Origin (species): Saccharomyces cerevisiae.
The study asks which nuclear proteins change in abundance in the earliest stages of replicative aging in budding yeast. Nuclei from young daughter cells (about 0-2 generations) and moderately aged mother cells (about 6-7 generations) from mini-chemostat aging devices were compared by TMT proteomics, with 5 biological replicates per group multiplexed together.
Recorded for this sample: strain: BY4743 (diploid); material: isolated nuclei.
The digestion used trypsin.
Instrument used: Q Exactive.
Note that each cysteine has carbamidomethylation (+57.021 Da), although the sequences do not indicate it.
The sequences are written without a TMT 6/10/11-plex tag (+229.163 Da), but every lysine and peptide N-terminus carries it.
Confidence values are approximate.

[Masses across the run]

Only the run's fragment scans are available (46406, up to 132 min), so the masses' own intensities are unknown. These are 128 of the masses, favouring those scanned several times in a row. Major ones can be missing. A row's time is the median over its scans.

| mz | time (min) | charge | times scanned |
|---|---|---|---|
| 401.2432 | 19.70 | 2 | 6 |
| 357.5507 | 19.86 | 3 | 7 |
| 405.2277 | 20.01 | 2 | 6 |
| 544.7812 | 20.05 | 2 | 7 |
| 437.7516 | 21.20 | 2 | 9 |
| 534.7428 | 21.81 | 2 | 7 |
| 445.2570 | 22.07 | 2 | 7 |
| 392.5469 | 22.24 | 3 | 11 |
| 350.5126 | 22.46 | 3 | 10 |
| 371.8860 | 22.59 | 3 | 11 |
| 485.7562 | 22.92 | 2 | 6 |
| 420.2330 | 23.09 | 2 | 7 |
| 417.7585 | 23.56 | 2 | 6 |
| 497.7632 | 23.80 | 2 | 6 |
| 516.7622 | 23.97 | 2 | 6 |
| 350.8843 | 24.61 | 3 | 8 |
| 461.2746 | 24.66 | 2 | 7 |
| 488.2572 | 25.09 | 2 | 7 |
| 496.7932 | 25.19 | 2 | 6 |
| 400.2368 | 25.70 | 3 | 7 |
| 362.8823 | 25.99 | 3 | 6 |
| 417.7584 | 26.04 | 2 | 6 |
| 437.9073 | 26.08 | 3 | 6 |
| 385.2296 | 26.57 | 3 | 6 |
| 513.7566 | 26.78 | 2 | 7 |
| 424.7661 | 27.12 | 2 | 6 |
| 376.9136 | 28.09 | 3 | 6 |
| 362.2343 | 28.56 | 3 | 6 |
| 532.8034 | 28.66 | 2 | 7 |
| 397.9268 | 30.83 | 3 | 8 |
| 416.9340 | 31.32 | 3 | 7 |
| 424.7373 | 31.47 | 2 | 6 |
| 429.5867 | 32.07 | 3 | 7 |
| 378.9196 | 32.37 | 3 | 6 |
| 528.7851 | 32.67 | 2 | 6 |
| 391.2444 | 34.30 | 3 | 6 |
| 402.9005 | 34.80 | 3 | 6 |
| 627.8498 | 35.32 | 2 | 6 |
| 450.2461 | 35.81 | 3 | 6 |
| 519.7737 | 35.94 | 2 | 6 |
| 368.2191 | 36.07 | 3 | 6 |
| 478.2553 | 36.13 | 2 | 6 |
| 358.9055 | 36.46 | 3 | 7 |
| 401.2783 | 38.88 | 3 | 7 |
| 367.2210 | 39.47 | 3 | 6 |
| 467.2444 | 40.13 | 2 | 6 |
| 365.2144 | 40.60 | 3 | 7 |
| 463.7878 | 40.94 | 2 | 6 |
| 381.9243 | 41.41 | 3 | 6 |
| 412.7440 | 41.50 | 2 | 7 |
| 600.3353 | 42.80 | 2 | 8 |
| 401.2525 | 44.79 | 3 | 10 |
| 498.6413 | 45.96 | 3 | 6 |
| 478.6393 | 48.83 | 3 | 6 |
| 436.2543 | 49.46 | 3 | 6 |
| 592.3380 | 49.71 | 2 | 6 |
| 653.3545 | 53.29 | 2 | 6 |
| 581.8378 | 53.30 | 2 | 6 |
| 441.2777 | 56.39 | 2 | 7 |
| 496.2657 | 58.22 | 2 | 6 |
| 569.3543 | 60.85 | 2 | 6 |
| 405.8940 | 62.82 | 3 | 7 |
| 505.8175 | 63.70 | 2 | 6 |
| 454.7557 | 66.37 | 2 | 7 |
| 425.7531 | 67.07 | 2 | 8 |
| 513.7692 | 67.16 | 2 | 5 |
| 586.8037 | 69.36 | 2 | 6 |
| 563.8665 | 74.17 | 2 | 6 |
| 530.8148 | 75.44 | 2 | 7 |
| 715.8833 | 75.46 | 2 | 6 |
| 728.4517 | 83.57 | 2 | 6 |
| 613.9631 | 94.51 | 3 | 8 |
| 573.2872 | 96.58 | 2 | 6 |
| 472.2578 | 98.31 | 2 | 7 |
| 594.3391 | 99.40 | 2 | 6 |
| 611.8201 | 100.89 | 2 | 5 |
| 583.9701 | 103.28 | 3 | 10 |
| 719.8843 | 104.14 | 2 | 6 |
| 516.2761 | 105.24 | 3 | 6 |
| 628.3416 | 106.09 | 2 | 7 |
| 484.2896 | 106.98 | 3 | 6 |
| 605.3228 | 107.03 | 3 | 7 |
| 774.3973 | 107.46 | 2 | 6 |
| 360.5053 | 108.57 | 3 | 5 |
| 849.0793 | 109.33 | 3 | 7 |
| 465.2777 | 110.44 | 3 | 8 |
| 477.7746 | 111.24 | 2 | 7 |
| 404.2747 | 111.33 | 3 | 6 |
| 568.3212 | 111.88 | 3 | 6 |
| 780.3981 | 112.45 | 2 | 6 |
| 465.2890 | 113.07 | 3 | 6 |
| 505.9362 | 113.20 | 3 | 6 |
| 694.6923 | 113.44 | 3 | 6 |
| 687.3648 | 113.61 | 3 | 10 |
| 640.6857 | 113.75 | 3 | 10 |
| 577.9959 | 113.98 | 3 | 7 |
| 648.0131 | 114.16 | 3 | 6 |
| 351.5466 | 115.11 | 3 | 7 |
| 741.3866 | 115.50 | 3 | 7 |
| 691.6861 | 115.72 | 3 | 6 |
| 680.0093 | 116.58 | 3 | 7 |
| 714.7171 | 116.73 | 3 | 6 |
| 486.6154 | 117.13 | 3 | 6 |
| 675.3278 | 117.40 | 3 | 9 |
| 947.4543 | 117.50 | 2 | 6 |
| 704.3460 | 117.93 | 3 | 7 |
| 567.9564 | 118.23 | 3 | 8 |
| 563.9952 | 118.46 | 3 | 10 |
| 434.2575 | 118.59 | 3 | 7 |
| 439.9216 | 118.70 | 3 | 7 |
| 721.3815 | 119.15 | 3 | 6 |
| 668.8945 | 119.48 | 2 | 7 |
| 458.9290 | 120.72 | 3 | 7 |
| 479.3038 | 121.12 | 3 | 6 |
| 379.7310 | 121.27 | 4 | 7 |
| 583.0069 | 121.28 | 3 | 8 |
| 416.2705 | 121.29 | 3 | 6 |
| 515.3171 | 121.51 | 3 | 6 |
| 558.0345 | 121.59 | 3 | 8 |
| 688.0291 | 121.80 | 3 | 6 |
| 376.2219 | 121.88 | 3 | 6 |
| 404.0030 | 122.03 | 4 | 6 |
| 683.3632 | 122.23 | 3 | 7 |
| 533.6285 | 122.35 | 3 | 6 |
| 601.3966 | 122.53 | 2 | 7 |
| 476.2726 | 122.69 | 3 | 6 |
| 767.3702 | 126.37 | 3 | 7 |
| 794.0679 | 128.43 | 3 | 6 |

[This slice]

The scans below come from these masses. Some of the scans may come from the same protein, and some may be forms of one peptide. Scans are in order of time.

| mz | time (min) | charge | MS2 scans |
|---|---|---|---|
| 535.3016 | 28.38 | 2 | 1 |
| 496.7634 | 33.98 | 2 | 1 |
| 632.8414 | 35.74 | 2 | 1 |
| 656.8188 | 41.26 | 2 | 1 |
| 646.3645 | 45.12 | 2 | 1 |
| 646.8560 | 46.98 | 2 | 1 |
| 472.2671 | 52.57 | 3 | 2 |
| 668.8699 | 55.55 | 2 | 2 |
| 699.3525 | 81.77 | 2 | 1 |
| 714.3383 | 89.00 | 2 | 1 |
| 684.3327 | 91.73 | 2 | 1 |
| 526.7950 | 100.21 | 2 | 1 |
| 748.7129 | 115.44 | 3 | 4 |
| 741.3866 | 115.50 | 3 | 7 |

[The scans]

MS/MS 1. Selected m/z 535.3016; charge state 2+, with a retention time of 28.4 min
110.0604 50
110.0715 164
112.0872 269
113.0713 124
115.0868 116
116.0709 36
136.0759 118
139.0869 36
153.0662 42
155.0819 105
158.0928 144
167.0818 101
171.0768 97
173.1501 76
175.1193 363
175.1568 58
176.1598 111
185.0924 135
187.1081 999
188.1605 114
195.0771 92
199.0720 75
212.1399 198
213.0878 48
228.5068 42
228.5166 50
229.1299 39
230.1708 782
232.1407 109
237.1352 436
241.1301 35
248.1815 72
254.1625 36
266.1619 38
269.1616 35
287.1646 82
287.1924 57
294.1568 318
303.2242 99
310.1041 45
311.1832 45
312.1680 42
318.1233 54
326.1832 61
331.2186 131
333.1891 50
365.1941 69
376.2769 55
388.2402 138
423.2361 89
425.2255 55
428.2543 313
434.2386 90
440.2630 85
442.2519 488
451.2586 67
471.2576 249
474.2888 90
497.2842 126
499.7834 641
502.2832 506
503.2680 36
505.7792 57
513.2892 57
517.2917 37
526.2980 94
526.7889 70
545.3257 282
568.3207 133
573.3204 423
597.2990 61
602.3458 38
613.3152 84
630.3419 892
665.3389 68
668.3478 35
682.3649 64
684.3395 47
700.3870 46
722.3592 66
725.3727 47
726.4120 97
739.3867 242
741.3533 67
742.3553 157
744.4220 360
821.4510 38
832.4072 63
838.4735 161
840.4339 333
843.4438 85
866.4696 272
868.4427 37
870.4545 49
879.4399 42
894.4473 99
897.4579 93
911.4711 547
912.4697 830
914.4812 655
Sequences that fit: {"TGNAGPRPA": "almost certain"}
Identified fragments: 187.1081 = y2, 630.3419 = b5, 230.1708 = intact tag, 502.2832 = b3, 442.2519 = b7++, 573.3204 = b4, 545.3257 = a4, 866.4696 = b7-NH3, 112.0872 = Imm-R-NH3, 739.3867 = y8, 388.2402 = b2, 568.3207 = y6, 331.2186 = b1, 497.2842 = y5, 303.2242 = a1, 526.2980 = precursor-H2O++, 474.2888 = a3, 423.2361 = y4-NH3, 440.2630 = y4, 613.3152 = b5-NH3, 526.7889 = precursor-NH3++, 665.3389 = y7-NH3, 722.3592 = y8-NH3, 682.3649 = y7, 326.1832 = y3-NH3, 311.1832 = internal-GPR, 602.3458 = a5

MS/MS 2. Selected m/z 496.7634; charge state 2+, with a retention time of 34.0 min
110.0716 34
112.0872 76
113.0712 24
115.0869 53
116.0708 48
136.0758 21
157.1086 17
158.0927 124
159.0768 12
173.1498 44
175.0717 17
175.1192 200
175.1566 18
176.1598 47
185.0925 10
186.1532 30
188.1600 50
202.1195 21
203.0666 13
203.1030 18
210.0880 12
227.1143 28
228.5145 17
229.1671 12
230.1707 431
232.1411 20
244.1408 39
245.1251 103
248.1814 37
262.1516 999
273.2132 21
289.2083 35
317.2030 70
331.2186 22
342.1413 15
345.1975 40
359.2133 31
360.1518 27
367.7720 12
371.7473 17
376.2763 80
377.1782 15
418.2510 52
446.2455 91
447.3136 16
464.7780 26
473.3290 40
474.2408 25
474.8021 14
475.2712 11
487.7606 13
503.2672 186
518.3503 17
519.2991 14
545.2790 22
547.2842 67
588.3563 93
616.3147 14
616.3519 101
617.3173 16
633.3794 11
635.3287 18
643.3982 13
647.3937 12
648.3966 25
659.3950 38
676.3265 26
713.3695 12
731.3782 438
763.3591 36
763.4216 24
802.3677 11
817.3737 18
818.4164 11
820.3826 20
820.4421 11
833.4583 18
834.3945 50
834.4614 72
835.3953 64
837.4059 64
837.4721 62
Sequences that fit: {"SEGLDSR": "almost certain"}
Identified fragments: 262.1516 = y2, 731.3782 = b5, 230.1707 = intact tag, 175.1192 = y1, 503.2672 = b3, 158.0927 = y1-NH3, 245.1251 = y2-NH3, 616.3519 = b4, 588.3563 = a4, 446.2455 = b2, 112.0872 = Imm-R-NH3, 317.2030 = b1, 547.2842 = y5, 418.2510 = a2, 244.1408 = y2-H2O, 289.2083 = a1, 360.1518 = y3-NH3, 676.3265 = y6, 175.0717 = internal-DS-CO, 157.1086 = y1-H2O, 377.1782 = y3, 203.0666 = internal-DS, 487.7606 = precursor-H2O++, 713.3695 = b5-H2O, 475.2712 = a3, 818.4164 = b6

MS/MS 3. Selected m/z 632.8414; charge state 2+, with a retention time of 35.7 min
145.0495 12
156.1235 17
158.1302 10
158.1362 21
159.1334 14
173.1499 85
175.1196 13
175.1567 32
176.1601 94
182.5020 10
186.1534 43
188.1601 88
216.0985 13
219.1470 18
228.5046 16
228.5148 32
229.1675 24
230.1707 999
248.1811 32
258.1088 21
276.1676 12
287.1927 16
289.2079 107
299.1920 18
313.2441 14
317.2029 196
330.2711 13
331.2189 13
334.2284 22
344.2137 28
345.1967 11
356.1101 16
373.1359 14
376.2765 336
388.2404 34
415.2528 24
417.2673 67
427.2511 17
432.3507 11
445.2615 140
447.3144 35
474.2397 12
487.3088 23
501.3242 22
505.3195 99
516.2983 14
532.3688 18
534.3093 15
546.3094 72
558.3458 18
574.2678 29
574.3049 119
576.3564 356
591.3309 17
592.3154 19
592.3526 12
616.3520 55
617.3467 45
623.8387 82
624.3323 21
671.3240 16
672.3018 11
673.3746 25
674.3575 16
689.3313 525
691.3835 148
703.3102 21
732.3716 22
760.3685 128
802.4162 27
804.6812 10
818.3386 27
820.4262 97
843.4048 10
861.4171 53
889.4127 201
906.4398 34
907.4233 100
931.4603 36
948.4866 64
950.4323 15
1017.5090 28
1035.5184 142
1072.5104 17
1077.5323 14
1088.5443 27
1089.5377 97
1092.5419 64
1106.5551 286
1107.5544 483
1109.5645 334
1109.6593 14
Sequences that fit: {"SQEDAEK": "almost certain"}
Identified fragments: 230.1707 = intact tag, 689.3313 = b4, 576.3564 = y3, 376.2765 = y1, 889.4127 = b6, 317.2029 = b1, 691.3835 = y4, 445.2615 = b2, 760.3685 = b5, 574.3049 = b3, 289.2079 = a1, 505.3195 = y2, 820.4262 = y5, 623.8387 = precursor-H2O++, 546.3094 = a3, 417.2673 = a2, 948.4866 = y6, 861.4171 = a6, 931.4603 = y6-NH3, 802.4162 = y5-H2O, 673.3746 = y4-H2O, 487.3088 = y2-H2O, 732.3716 = a5, 258.1088 = internal-QE, 624.3323 = precursor-NH3++, 558.3458 = y3-H2O, 427.2511 = b2-H2O, 674.3575 = y4-NH3, 671.3240 = b4-H2O, 373.1359 = internal-QED, 672.3018 = b4-NH3

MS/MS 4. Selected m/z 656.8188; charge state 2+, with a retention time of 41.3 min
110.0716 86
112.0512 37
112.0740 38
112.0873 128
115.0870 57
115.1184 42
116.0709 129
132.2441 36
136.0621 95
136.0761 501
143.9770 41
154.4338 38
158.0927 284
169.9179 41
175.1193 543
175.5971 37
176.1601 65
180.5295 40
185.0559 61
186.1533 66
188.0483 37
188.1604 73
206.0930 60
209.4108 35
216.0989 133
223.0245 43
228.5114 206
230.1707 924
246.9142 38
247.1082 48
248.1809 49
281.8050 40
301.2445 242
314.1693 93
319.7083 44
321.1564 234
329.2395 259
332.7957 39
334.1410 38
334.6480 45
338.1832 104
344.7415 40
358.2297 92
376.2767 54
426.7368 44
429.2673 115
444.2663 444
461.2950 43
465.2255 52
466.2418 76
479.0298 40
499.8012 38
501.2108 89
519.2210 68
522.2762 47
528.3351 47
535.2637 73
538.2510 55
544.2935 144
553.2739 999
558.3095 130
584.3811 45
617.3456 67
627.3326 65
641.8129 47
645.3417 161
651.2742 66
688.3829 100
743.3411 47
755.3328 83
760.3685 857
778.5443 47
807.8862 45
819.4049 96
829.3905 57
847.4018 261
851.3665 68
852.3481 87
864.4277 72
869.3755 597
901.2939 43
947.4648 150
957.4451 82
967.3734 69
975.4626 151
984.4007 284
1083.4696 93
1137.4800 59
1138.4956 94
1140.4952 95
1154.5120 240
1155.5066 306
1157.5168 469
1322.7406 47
Sequences that fit: {"VDNSDSQYR": "almost certain"}
Identified fragments: 553.2739 = y4, 230.1707 = intact tag, 760.3685 = b5, 869.3755 = y7, 175.1193 = y1, 136.0761 = Imm-Y, 444.2663 = b2, 984.4007 = y8, 158.0927 = y1-NH3, 847.4018 = b6, 329.2395 = b1, 301.2445 = a1, 321.1564 = y2-NH3, 645.3417 = b4, 975.4626 = b7, 947.4648 = a7, 216.0989 = internal-SQ, 558.3095 = b3, 112.0873 = Imm-R-NH3, 338.1832 = y2, 819.4049 = a6, 852.3481 = y7-NH3, 755.3328 = y6, 957.4451 = b7-H2O, 466.2418 = y3, 535.2637 = y4-H2O, 967.3734 = y8-NH3, 851.3665 = y7-H2O, 617.3456 = a4, 651.2742 = y5-NH3, 627.3326 = b4-H2O, 829.3905 = b6-H2O, 743.3411 = b5-NH3

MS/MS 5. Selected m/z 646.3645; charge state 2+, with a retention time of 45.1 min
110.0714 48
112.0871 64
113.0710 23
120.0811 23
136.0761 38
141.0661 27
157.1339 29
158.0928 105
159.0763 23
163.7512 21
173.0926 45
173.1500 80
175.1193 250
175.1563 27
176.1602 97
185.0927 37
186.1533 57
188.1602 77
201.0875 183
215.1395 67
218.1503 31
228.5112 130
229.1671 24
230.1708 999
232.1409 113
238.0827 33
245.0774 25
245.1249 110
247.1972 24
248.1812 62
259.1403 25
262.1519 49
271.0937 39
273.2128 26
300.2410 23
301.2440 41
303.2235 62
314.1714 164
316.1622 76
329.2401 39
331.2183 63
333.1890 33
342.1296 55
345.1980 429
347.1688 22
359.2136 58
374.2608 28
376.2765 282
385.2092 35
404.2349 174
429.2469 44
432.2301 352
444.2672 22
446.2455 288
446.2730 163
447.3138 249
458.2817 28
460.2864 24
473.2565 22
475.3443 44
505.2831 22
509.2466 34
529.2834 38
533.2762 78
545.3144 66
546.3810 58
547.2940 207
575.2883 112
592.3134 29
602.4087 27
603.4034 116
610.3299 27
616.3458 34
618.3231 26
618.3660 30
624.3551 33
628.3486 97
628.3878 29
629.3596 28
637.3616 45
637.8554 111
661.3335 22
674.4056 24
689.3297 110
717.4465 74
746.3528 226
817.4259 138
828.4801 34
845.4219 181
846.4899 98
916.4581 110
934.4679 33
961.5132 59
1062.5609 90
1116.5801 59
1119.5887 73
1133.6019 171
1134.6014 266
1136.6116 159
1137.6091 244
Sequences that fit: {"TDENGVAK": "almost certain"}
Identified fragments: 230.1708 = intact tag, 446.2455 = b2, 376.2765 = y1, 447.3138 = y2, 746.3528 = b5, 547.2940 = a3, 845.4219 = b6, 817.4259 = a6, 603.4034 = y4, 575.2883 = b3, 637.8554 = precursor-NH3++, 689.3297 = b4, 916.4581 = b7, 846.4899 = y6, 717.4465 = y5, 331.2183 = b1, 303.2235 = a1, 961.5132 = y7, 546.3810 = y3, 637.3616 = precursor-H2O++, 828.4801 = y6-H2O, 661.3335 = a4

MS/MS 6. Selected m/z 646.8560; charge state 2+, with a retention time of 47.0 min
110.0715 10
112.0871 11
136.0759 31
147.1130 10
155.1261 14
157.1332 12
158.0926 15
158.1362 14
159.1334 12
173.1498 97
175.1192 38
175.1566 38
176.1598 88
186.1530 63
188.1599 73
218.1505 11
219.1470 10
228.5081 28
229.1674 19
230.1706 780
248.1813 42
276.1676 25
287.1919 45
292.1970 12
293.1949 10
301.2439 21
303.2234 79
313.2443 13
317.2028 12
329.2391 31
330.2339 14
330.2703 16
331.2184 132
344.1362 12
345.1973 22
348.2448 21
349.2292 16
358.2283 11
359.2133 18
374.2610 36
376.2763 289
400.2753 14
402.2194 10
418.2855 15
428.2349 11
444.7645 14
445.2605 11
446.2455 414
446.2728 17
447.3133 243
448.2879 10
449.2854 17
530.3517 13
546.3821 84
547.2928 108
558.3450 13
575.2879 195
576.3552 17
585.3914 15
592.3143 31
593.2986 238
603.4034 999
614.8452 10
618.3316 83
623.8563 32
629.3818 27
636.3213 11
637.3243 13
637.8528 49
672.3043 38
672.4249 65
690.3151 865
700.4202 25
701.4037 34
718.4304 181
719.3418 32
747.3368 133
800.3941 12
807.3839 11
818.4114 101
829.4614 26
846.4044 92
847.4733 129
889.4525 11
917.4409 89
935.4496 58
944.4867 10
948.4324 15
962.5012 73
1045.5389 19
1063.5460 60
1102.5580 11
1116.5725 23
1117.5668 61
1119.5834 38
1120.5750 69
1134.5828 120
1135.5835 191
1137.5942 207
Against scan 5, this peptide measures about 0.98 Da heavier. Recurring here: that scan's b1, b2, b3, y1, y2, y3 and y4. Shifted by that mass: that scan's b4 to 690.3151, b5 to 747.3368, b6 to 846.4044, b7 to 917.4409, y5 to 718.4304.
Sequences that fit: {"TDEN[Deamidated]GVAK": "almost certain"}
Identified fragments: 603.4034 = y4, 690.3151 = b4, 230.1706 = intact tag, 446.2455 = b2, 376.2763 = y1, 447.3133 = y2, 575.2879 = b3, 718.4304 = y5, 747.3368 = b5, 331.2184 = b1, 847.4733 = y6, 547.2928 = a3, 818.4114 = a6, 846.4044 = b6, 917.4409 = b7, 546.3821 = y3, 303.2234 = a1, 962.5012 = y7, 637.8528 = precursor-H2O++, 672.3043 = b4-H2O, 701.4037 = y5-NH3, 719.3418 = a5, 829.4614 = y6-H2O, 585.3914 = y4-H2O, 428.2349 = b2-H2O, 889.4525 = a7, 944.4867 = y7-H2O

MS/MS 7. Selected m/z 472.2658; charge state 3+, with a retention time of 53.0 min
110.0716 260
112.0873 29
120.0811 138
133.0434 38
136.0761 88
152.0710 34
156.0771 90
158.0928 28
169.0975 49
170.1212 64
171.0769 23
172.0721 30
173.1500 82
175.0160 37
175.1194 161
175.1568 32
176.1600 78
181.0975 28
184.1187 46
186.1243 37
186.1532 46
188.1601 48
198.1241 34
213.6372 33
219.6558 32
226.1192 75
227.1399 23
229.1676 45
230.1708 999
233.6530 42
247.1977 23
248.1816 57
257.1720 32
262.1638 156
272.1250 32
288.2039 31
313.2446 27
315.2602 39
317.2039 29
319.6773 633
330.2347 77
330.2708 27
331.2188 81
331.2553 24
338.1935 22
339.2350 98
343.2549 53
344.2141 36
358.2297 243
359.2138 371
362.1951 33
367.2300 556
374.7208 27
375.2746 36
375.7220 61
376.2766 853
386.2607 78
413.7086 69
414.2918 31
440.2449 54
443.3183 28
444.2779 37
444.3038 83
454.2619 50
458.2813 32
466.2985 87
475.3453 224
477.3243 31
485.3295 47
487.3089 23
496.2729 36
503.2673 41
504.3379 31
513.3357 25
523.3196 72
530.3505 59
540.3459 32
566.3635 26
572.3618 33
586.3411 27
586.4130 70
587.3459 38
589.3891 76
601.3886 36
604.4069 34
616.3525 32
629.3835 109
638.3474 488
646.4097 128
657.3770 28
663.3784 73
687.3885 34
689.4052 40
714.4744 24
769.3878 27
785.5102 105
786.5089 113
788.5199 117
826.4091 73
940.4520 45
Sequences that fit: {"HVGDMGNVK": "almost certain"}
Identified fragments: 230.1708 = intact tag, 376.2766 = y1, 319.6773 = b4++, 367.2300 = b1, 638.3474 = b4, 110.0716 = Imm-H, 475.3453 = y2, 262.1638 = b3++, 646.4097 = y4, 629.3835 = y4-NH3, 339.2350 = a1, 466.2985 = b2, 589.3891 = y3, 826.4091 = b6, 523.3196 = b3, 413.7086 = b6++, 184.1187 = b1++, 940.4520 = b7, 233.6530 = b2++, 572.3618 = y3-NH3, 272.1250 = internal-VGD, 172.0721 = internal-GN, 769.3878 = b5

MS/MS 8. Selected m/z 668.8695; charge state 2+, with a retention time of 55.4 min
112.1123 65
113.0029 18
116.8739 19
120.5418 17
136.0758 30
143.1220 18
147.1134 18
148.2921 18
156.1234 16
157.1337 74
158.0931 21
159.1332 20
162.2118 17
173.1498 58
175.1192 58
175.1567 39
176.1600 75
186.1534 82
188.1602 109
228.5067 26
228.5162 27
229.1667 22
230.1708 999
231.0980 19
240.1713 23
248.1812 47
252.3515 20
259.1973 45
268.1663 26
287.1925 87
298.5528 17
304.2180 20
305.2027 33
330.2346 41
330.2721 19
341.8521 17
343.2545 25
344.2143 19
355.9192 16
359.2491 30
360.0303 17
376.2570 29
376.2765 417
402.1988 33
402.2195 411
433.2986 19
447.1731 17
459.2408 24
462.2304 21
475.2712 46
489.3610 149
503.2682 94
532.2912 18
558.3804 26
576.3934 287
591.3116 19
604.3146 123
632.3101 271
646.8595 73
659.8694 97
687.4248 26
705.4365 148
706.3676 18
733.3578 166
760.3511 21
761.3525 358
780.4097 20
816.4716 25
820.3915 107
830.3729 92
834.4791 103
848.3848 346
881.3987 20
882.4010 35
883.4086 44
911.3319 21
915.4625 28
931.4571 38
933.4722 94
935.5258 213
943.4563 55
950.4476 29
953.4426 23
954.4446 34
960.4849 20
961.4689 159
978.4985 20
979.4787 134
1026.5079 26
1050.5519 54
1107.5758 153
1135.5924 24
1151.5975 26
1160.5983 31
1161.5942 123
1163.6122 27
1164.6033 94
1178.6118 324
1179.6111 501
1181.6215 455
Sequences that fit: {"GDTEESLK": "almost certain"}
Identified fragments: 230.1708 = intact tag, 376.2765 = y1, 402.2195 = b2, 761.3525 = b5, 848.3848 = b6, 576.3934 = y3, 632.3101 = b4, 935.5258 = y6, 733.3578 = a5, 961.4689 = b7, 489.3610 = y2, 705.4365 = y4, 604.3146 = a4, 820.3915 = a6, 834.4791 = y5, 659.8694 = precursor-H2O++, 503.2682 = b3, 933.4722 = a7, 830.3729 = b6-H2O, 287.1925 = b1, 943.4563 = b7-H2O, 1050.5519 = y7, 475.2712 = a3, 259.1973 = a1, 359.2491 = y1-NH3, 558.3804 = y3-H2O, 687.4248 = y4-H2O, 816.4716 = y5-H2O, 231.0980 = internal-TE, 344.2143 = y4-H2O++, 447.1731 = internal-TEES

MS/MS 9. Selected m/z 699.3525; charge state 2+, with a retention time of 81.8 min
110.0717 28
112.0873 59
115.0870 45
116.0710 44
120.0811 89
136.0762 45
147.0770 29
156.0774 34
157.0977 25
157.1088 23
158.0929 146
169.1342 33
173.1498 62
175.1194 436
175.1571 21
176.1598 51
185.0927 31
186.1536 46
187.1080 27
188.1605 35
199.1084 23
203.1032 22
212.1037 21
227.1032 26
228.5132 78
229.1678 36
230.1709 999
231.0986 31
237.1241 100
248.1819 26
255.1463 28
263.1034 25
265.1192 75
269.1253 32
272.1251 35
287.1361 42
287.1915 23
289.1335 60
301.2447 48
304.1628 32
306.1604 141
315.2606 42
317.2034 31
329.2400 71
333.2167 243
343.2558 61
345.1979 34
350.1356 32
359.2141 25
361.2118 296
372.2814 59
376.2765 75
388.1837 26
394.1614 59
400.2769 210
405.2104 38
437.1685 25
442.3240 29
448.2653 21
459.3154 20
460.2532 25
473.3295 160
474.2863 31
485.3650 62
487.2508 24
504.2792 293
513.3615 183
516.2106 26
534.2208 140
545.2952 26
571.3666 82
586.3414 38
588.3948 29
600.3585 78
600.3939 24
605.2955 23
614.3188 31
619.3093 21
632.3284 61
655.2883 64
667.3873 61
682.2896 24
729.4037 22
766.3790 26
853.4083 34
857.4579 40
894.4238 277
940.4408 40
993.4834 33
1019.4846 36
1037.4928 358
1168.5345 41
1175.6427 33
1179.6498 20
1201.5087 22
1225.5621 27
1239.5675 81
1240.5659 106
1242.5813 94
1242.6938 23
Sequences that fit: {"MPSSFDVTER": "almost certain"}
Identified fragments: 230.1709 = intact tag, 175.1194 = y1, 1037.4928 = y9, 361.2118 = b1, 504.2792 = y4, 894.4238 = b6, 333.2167 = a1, 158.0929 = y1-NH3, 534.2208 = internal-PSSFD, 120.0811 = Imm-F, 632.3284 = b4, 112.0873 = Imm-R-NH3, 287.1361 = y2-NH3, 940.4408 = y8, 405.2104 = y3, 1019.4846 = y9-H2O, 272.1251 = internal-PSS, 853.4083 = y7, 350.1356 = internal-SFD, 304.1628 = y2, 614.3188 = b4-H2O, 766.3790 = y6, 388.1837 = y3-NH3, 545.2952 = b3, 437.1685 = internal-SSFD, 487.2508 = y4-NH3, 157.1088 = y1-H2O, 619.3093 = y5

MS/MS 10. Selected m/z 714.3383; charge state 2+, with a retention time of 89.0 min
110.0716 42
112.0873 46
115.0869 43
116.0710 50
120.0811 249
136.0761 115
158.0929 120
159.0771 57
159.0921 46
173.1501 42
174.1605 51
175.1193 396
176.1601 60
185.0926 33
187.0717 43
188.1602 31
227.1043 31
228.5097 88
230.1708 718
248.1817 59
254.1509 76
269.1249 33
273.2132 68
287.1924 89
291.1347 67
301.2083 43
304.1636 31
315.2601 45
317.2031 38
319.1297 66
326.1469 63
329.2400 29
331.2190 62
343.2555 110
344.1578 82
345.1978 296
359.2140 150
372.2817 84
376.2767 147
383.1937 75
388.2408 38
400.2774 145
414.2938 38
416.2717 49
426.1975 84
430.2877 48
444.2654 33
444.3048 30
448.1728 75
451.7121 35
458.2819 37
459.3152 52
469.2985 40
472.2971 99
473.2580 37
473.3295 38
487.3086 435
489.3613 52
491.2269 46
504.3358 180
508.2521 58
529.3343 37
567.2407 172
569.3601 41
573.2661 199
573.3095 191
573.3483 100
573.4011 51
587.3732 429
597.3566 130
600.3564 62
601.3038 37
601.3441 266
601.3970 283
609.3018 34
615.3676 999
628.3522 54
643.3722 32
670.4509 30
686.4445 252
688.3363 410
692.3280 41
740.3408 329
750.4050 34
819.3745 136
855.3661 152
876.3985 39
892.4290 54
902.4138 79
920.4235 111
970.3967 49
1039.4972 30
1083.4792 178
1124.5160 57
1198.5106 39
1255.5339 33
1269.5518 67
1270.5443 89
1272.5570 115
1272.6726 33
Sequences that fit: {"DLDDMTFGER": "almost certain"}
Identified fragments: 230.1708 = intact tag, 688.3363 = b4, 175.1193 = y1, 740.3408 = y6, 345.1978 = b1, 120.0811 = Imm-F, 573.3095 = b3, 1083.4792 = y9, 855.3661 = y7, 819.3745 = b5, 158.0929 = y1-NH3, 920.4235 = b6, 344.1578 = y3-NH3, 902.4138 = b6-H2O, 508.2521 = y4, 1124.5160 = b8, 892.4290 = a6, 970.3967 = y8, 430.2877 = a2, 491.2269 = y4-NH3, 112.0873 = Imm-R-NH3, 317.2031 = a1, 458.2819 = b2, 609.3018 = y5, 304.1636 = y2

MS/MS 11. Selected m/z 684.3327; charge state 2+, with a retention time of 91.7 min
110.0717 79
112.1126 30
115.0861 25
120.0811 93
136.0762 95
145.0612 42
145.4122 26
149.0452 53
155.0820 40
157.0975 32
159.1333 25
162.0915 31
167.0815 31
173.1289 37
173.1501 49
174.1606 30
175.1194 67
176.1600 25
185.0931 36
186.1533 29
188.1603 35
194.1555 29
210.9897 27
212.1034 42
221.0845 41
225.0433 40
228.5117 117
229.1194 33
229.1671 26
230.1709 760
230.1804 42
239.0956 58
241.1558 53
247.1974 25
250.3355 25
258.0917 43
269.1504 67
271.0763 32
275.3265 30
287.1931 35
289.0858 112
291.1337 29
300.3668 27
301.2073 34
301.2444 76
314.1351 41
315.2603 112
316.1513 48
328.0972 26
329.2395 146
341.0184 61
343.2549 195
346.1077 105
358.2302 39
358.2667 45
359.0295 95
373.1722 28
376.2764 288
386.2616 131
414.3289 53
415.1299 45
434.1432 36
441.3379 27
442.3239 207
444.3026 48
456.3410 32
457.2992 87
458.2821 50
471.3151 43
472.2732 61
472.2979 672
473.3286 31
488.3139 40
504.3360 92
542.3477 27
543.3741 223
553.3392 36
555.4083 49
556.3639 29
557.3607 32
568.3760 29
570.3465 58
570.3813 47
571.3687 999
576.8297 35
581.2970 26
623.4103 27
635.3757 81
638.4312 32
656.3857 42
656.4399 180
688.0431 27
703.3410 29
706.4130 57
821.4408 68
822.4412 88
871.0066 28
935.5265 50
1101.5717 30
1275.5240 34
Sequences that fit: not identified

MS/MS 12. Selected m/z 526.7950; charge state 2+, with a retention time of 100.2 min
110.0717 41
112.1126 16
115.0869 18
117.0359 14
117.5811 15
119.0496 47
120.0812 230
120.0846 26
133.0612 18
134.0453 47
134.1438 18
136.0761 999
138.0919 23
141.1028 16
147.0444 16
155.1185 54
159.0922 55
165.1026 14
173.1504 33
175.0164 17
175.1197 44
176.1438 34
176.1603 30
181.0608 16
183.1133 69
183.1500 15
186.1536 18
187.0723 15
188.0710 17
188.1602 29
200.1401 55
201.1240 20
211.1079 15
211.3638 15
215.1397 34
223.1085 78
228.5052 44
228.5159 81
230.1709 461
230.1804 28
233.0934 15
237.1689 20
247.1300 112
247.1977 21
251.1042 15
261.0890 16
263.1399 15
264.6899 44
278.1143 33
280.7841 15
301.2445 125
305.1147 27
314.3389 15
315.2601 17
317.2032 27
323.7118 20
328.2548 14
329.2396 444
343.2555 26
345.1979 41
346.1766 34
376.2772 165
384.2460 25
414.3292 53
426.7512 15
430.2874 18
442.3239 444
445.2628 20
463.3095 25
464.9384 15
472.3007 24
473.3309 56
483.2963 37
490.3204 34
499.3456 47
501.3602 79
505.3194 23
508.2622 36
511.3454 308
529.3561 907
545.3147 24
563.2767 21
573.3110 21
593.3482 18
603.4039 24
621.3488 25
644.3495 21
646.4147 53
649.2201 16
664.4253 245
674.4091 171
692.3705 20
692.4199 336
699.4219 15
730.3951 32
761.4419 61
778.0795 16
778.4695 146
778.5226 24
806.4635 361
Sequences that fit: {"VLSYNLD": "highly likely"}
Identified fragments: 136.0761 = Imm-Y, 529.3561 = b3, 230.1709 = intact tag, 442.3239 = b2, 329.2396 = b1, 806.4635 = b5, 692.4199 = b4, 511.3454 = b3-H2O, 664.4253 = a4, 674.4091 = b4-H2O, 778.4695 = a5, 301.2445 = a1, 247.1300 = y2, 501.3602 = a3, 223.1085 = internal-SY-CO, 183.1133 = internal-LS-H2O, 414.3292 = a2, 134.0453 = y1, 278.1143 = internal-YN, 201.1240 = internal-LS, 251.1042 = internal-SY, 233.0934 = internal-SY-H2O

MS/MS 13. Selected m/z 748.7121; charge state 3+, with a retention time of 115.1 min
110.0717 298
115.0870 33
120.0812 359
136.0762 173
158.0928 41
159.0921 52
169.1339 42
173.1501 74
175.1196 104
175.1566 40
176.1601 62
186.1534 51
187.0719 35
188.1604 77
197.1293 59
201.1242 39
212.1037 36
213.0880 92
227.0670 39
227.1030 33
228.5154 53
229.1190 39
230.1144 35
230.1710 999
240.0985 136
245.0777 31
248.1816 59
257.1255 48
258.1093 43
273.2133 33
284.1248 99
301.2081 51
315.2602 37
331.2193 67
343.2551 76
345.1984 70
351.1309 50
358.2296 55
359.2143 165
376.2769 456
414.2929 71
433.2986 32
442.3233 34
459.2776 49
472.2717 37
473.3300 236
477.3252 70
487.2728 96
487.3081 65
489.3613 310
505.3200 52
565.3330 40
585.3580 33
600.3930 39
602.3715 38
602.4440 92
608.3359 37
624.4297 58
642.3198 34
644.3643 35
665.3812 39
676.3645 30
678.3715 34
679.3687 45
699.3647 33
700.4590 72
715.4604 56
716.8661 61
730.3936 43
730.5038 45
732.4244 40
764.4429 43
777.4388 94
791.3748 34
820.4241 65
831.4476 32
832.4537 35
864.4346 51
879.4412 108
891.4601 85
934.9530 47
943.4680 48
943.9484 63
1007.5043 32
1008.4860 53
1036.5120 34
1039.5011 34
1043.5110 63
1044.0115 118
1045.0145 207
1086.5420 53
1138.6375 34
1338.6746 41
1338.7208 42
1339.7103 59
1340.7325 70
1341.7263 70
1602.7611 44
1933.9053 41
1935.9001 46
Sequences that fit: {"EQPTCSLITGENWTK plus a sodium ion in place of a proton (+21.982 Da), site not determined": "about even"}
Identified fragments: 230.1710 = intact tag, 376.2769 = y1, 359.2143 = b1, 879.4412 = y13++, 487.2728 = b2, 477.3252 = y2, 331.2193 = a1, 1086.5420 = y7, 159.0921 = Imm-W, 459.2776 = a2, 943.4680 = y14++, 934.9530 = y14-NH3++

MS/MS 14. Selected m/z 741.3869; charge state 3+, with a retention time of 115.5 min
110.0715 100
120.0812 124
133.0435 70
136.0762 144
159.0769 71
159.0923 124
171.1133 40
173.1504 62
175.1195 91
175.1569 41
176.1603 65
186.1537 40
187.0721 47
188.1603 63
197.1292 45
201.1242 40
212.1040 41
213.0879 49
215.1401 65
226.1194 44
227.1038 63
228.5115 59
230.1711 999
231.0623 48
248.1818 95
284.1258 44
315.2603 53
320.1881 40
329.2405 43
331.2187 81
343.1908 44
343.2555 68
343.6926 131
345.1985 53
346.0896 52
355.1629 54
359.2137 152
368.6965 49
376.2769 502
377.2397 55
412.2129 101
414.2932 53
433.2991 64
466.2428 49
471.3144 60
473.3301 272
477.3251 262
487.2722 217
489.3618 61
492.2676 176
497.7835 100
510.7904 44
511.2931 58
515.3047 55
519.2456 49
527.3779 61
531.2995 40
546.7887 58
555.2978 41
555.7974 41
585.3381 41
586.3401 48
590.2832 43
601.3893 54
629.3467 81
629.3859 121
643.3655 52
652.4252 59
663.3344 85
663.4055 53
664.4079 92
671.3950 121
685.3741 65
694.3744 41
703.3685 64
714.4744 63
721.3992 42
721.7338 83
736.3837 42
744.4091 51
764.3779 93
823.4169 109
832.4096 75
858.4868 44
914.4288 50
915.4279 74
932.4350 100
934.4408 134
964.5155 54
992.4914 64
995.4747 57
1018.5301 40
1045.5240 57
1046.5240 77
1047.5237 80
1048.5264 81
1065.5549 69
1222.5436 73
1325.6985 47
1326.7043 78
Sequences that fit: {"EQPTCSLITGENWTK": "almost certain"}
Identified fragments: 230.1711 = intact tag, 376.2769 = y1, 477.3251 = y2, 487.2722 = b2, 359.2137 = b1, 159.0923 = Imm-W, 932.4350 = b6, 331.2187 = a1, 133.0435 = Imm-C(cam), 685.3741 = b4, 1045.5240 = b7, 663.4055 = y3, 914.4288 = b6-H2O

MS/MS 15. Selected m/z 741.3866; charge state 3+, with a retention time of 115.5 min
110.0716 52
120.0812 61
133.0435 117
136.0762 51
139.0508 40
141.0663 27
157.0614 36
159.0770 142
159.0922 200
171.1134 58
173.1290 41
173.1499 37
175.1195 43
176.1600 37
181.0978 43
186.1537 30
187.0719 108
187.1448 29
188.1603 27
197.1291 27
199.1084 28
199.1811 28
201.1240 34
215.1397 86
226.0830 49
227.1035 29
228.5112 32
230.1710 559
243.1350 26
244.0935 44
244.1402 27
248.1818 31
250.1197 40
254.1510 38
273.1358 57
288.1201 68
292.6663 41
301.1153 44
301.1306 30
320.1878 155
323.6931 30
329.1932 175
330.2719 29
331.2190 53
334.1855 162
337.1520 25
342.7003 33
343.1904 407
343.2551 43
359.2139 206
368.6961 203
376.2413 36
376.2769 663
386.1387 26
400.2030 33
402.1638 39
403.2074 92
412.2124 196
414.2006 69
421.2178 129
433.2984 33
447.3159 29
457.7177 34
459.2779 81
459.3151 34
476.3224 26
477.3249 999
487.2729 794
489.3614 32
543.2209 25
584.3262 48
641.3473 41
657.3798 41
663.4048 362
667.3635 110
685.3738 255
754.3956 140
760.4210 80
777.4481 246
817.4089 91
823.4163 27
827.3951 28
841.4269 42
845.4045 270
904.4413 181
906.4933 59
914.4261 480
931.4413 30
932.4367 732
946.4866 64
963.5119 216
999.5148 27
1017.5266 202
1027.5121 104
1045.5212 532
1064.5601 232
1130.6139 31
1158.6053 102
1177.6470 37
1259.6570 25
The same precursor as scan 14 and at about the same time. Recurring here: that scan's b1, b2, b4, b6, b7, y1, y2 and y3.
Sequences that fit: {"EQPTCSLITGENWTK": "almost certain"}
Identified fragments: 477.3249 = y2, 487.2729 = b2, 932.4367 = b6, 376.2769 = y1, 230.1710 = intact tag, 1045.5212 = b7, 914.4261 = b6-H2O, 663.4048 = y3, 845.4045 = b5, 685.3738 = b4, 777.4481 = y4, 1064.5601 = y7, 963.5119 = y6, 359.2139 = b1, 1017.5266 = a7, 159.0922 = Imm-W, 904.4413 = a6, 159.0770 = internal-TG, 133.0435 = Imm-C(cam), 667.3635 = b4-H2O, 187.0719 = internal-GE, 1027.5121 = b7-H2O, 1158.6053 = b8, 817.4089 = a5, 215.1397 = internal-IT, 459.2779 = a2, 760.4210 = y4-NH3, 288.1201 = internal-TGE, 946.4866 = y6-NH3, 906.4933 = y5, 171.1134 = internal-PT-CO, 273.1358 = internal-NW-CO, 331.2190 = a1, 226.0830 = internal-EN-H2O, 584.3262 = b3, 244.0935 = internal-EN, 301.1153 = internal-GEN, 181.0978 = internal-PT-H2O, 173.1290 = internal-SL-CO, 657.3798 = a4, 402.1638 = internal-TGEN, 1177.6470 = y8, 201.1240 = internal-SL, 459.3151 = y2-H2O, 1130.6139 = a8, 323.6931 = y3-NH3++, 301.1306 = internal-NW, 187.1448 = internal-IT-CO, 199.1084 = internal-PT, 827.3951 = b5-H2O, 141.0663 = internal-TG-H2O, 197.1291 = internal-IT-H2O, 1259.6570 = b9

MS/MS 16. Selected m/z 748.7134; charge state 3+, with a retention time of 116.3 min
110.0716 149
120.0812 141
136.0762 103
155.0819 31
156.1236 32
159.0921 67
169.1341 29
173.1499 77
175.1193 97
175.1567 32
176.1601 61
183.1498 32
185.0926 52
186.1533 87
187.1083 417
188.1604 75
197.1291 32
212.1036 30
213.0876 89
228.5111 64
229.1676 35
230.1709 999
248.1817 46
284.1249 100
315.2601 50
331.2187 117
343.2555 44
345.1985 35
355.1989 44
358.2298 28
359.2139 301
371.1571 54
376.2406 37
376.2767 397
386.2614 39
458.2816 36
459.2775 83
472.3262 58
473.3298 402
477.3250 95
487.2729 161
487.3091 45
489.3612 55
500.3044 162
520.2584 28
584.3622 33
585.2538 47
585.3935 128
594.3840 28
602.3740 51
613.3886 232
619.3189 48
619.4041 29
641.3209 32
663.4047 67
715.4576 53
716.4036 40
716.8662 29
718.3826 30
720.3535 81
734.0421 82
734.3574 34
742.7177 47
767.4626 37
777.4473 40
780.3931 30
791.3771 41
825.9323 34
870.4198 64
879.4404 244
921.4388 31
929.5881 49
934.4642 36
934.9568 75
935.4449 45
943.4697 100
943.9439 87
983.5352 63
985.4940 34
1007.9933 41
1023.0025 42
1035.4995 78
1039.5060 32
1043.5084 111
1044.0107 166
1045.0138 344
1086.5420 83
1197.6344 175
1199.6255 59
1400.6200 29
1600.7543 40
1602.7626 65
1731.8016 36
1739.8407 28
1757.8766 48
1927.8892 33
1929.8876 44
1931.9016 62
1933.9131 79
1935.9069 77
Against scan 14, the neutral mass is about 21.98 Da heavier. Recurring here: scan 14's b1, b2, y1, y2 and y3.
Sequences that fit: {"EQPTCSLITGENWTK with a sodium ion in place of a proton (+21.982 Da) (unlocalised)": "highly likely"}
Identified fragments: 230.1709 = intact tag, 376.2767 = y1, 359.2139 = b1, 879.4404 = y13++, 487.2729 = b2, 331.2187 = a1, 943.4697 = y14++, 477.3250 = y2, 1086.5420 = y7, 459.2775 = a2, 934.9568 = y14-NH3++, 663.4047 = y3, 159.0921 = Imm-W, 1199.6255 = y8, 1757.8766 = y13, 742.7177 = precursor-H2O+++, 777.4473 = y4, 934.4642 = y14-H2O++, 985.4940 = y6, 780.3931 = y11++

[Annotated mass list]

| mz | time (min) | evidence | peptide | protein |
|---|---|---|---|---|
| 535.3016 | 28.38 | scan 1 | TGNAGPRPA | SOD1 |
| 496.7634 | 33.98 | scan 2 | SEGLDSR | GUP1 |
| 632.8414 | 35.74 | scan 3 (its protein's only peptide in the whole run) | SQEDAEK | ACB1 (rests on one peptide) |
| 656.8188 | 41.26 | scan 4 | VDNSDSQYR | GUP1 |
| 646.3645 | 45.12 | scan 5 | TDENGVAK | SOD1 |
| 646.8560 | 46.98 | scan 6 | TDEN[Deamidated]GVAK | SOD1 |
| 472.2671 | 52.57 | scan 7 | HVGDMGNVK | SOD1 |
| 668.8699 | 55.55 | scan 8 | GDTEESLK | SOD1 |
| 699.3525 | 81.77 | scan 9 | MPSSFDVTER | RCF1 |
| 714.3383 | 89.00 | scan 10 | DLDDMTFGER | RCF1 |
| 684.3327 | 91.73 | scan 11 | not assigned | - |
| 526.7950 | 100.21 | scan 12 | VLSYNLD | GUP1 |
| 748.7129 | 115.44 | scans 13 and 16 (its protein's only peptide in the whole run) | EQPTCSLITGENWTK with a sodium ion in place of a proton (+21.982 Da) (unlocalised) | OPI3 (rests on one peptide) |
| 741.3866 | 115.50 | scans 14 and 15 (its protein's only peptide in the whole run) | EQPTCSLITGENWTK | OPI3 (rests on one peptide) |

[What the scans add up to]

- Scans 1, 5, 6, 7 and 8: 4 peptides of Superoxide dismutase [Cu-Zn] (SOD1, P00445). These scans cover residues 81-97 and 130-146 of its 154 residues.
- Scans 2, 4 and 12: 3 peptides of Membrane-bound O-acyltransferase GUP1 (GUP1, P53154). These scans cover residues 13-19, 88-96 and 226-232 of its 560 residues.
- Scans 9 and 10: 2 peptides of Respiratory supercomplex factor 1, mitochondrial (RCF1, Q03713). These scans cover residues 4-23 of its 159 residues.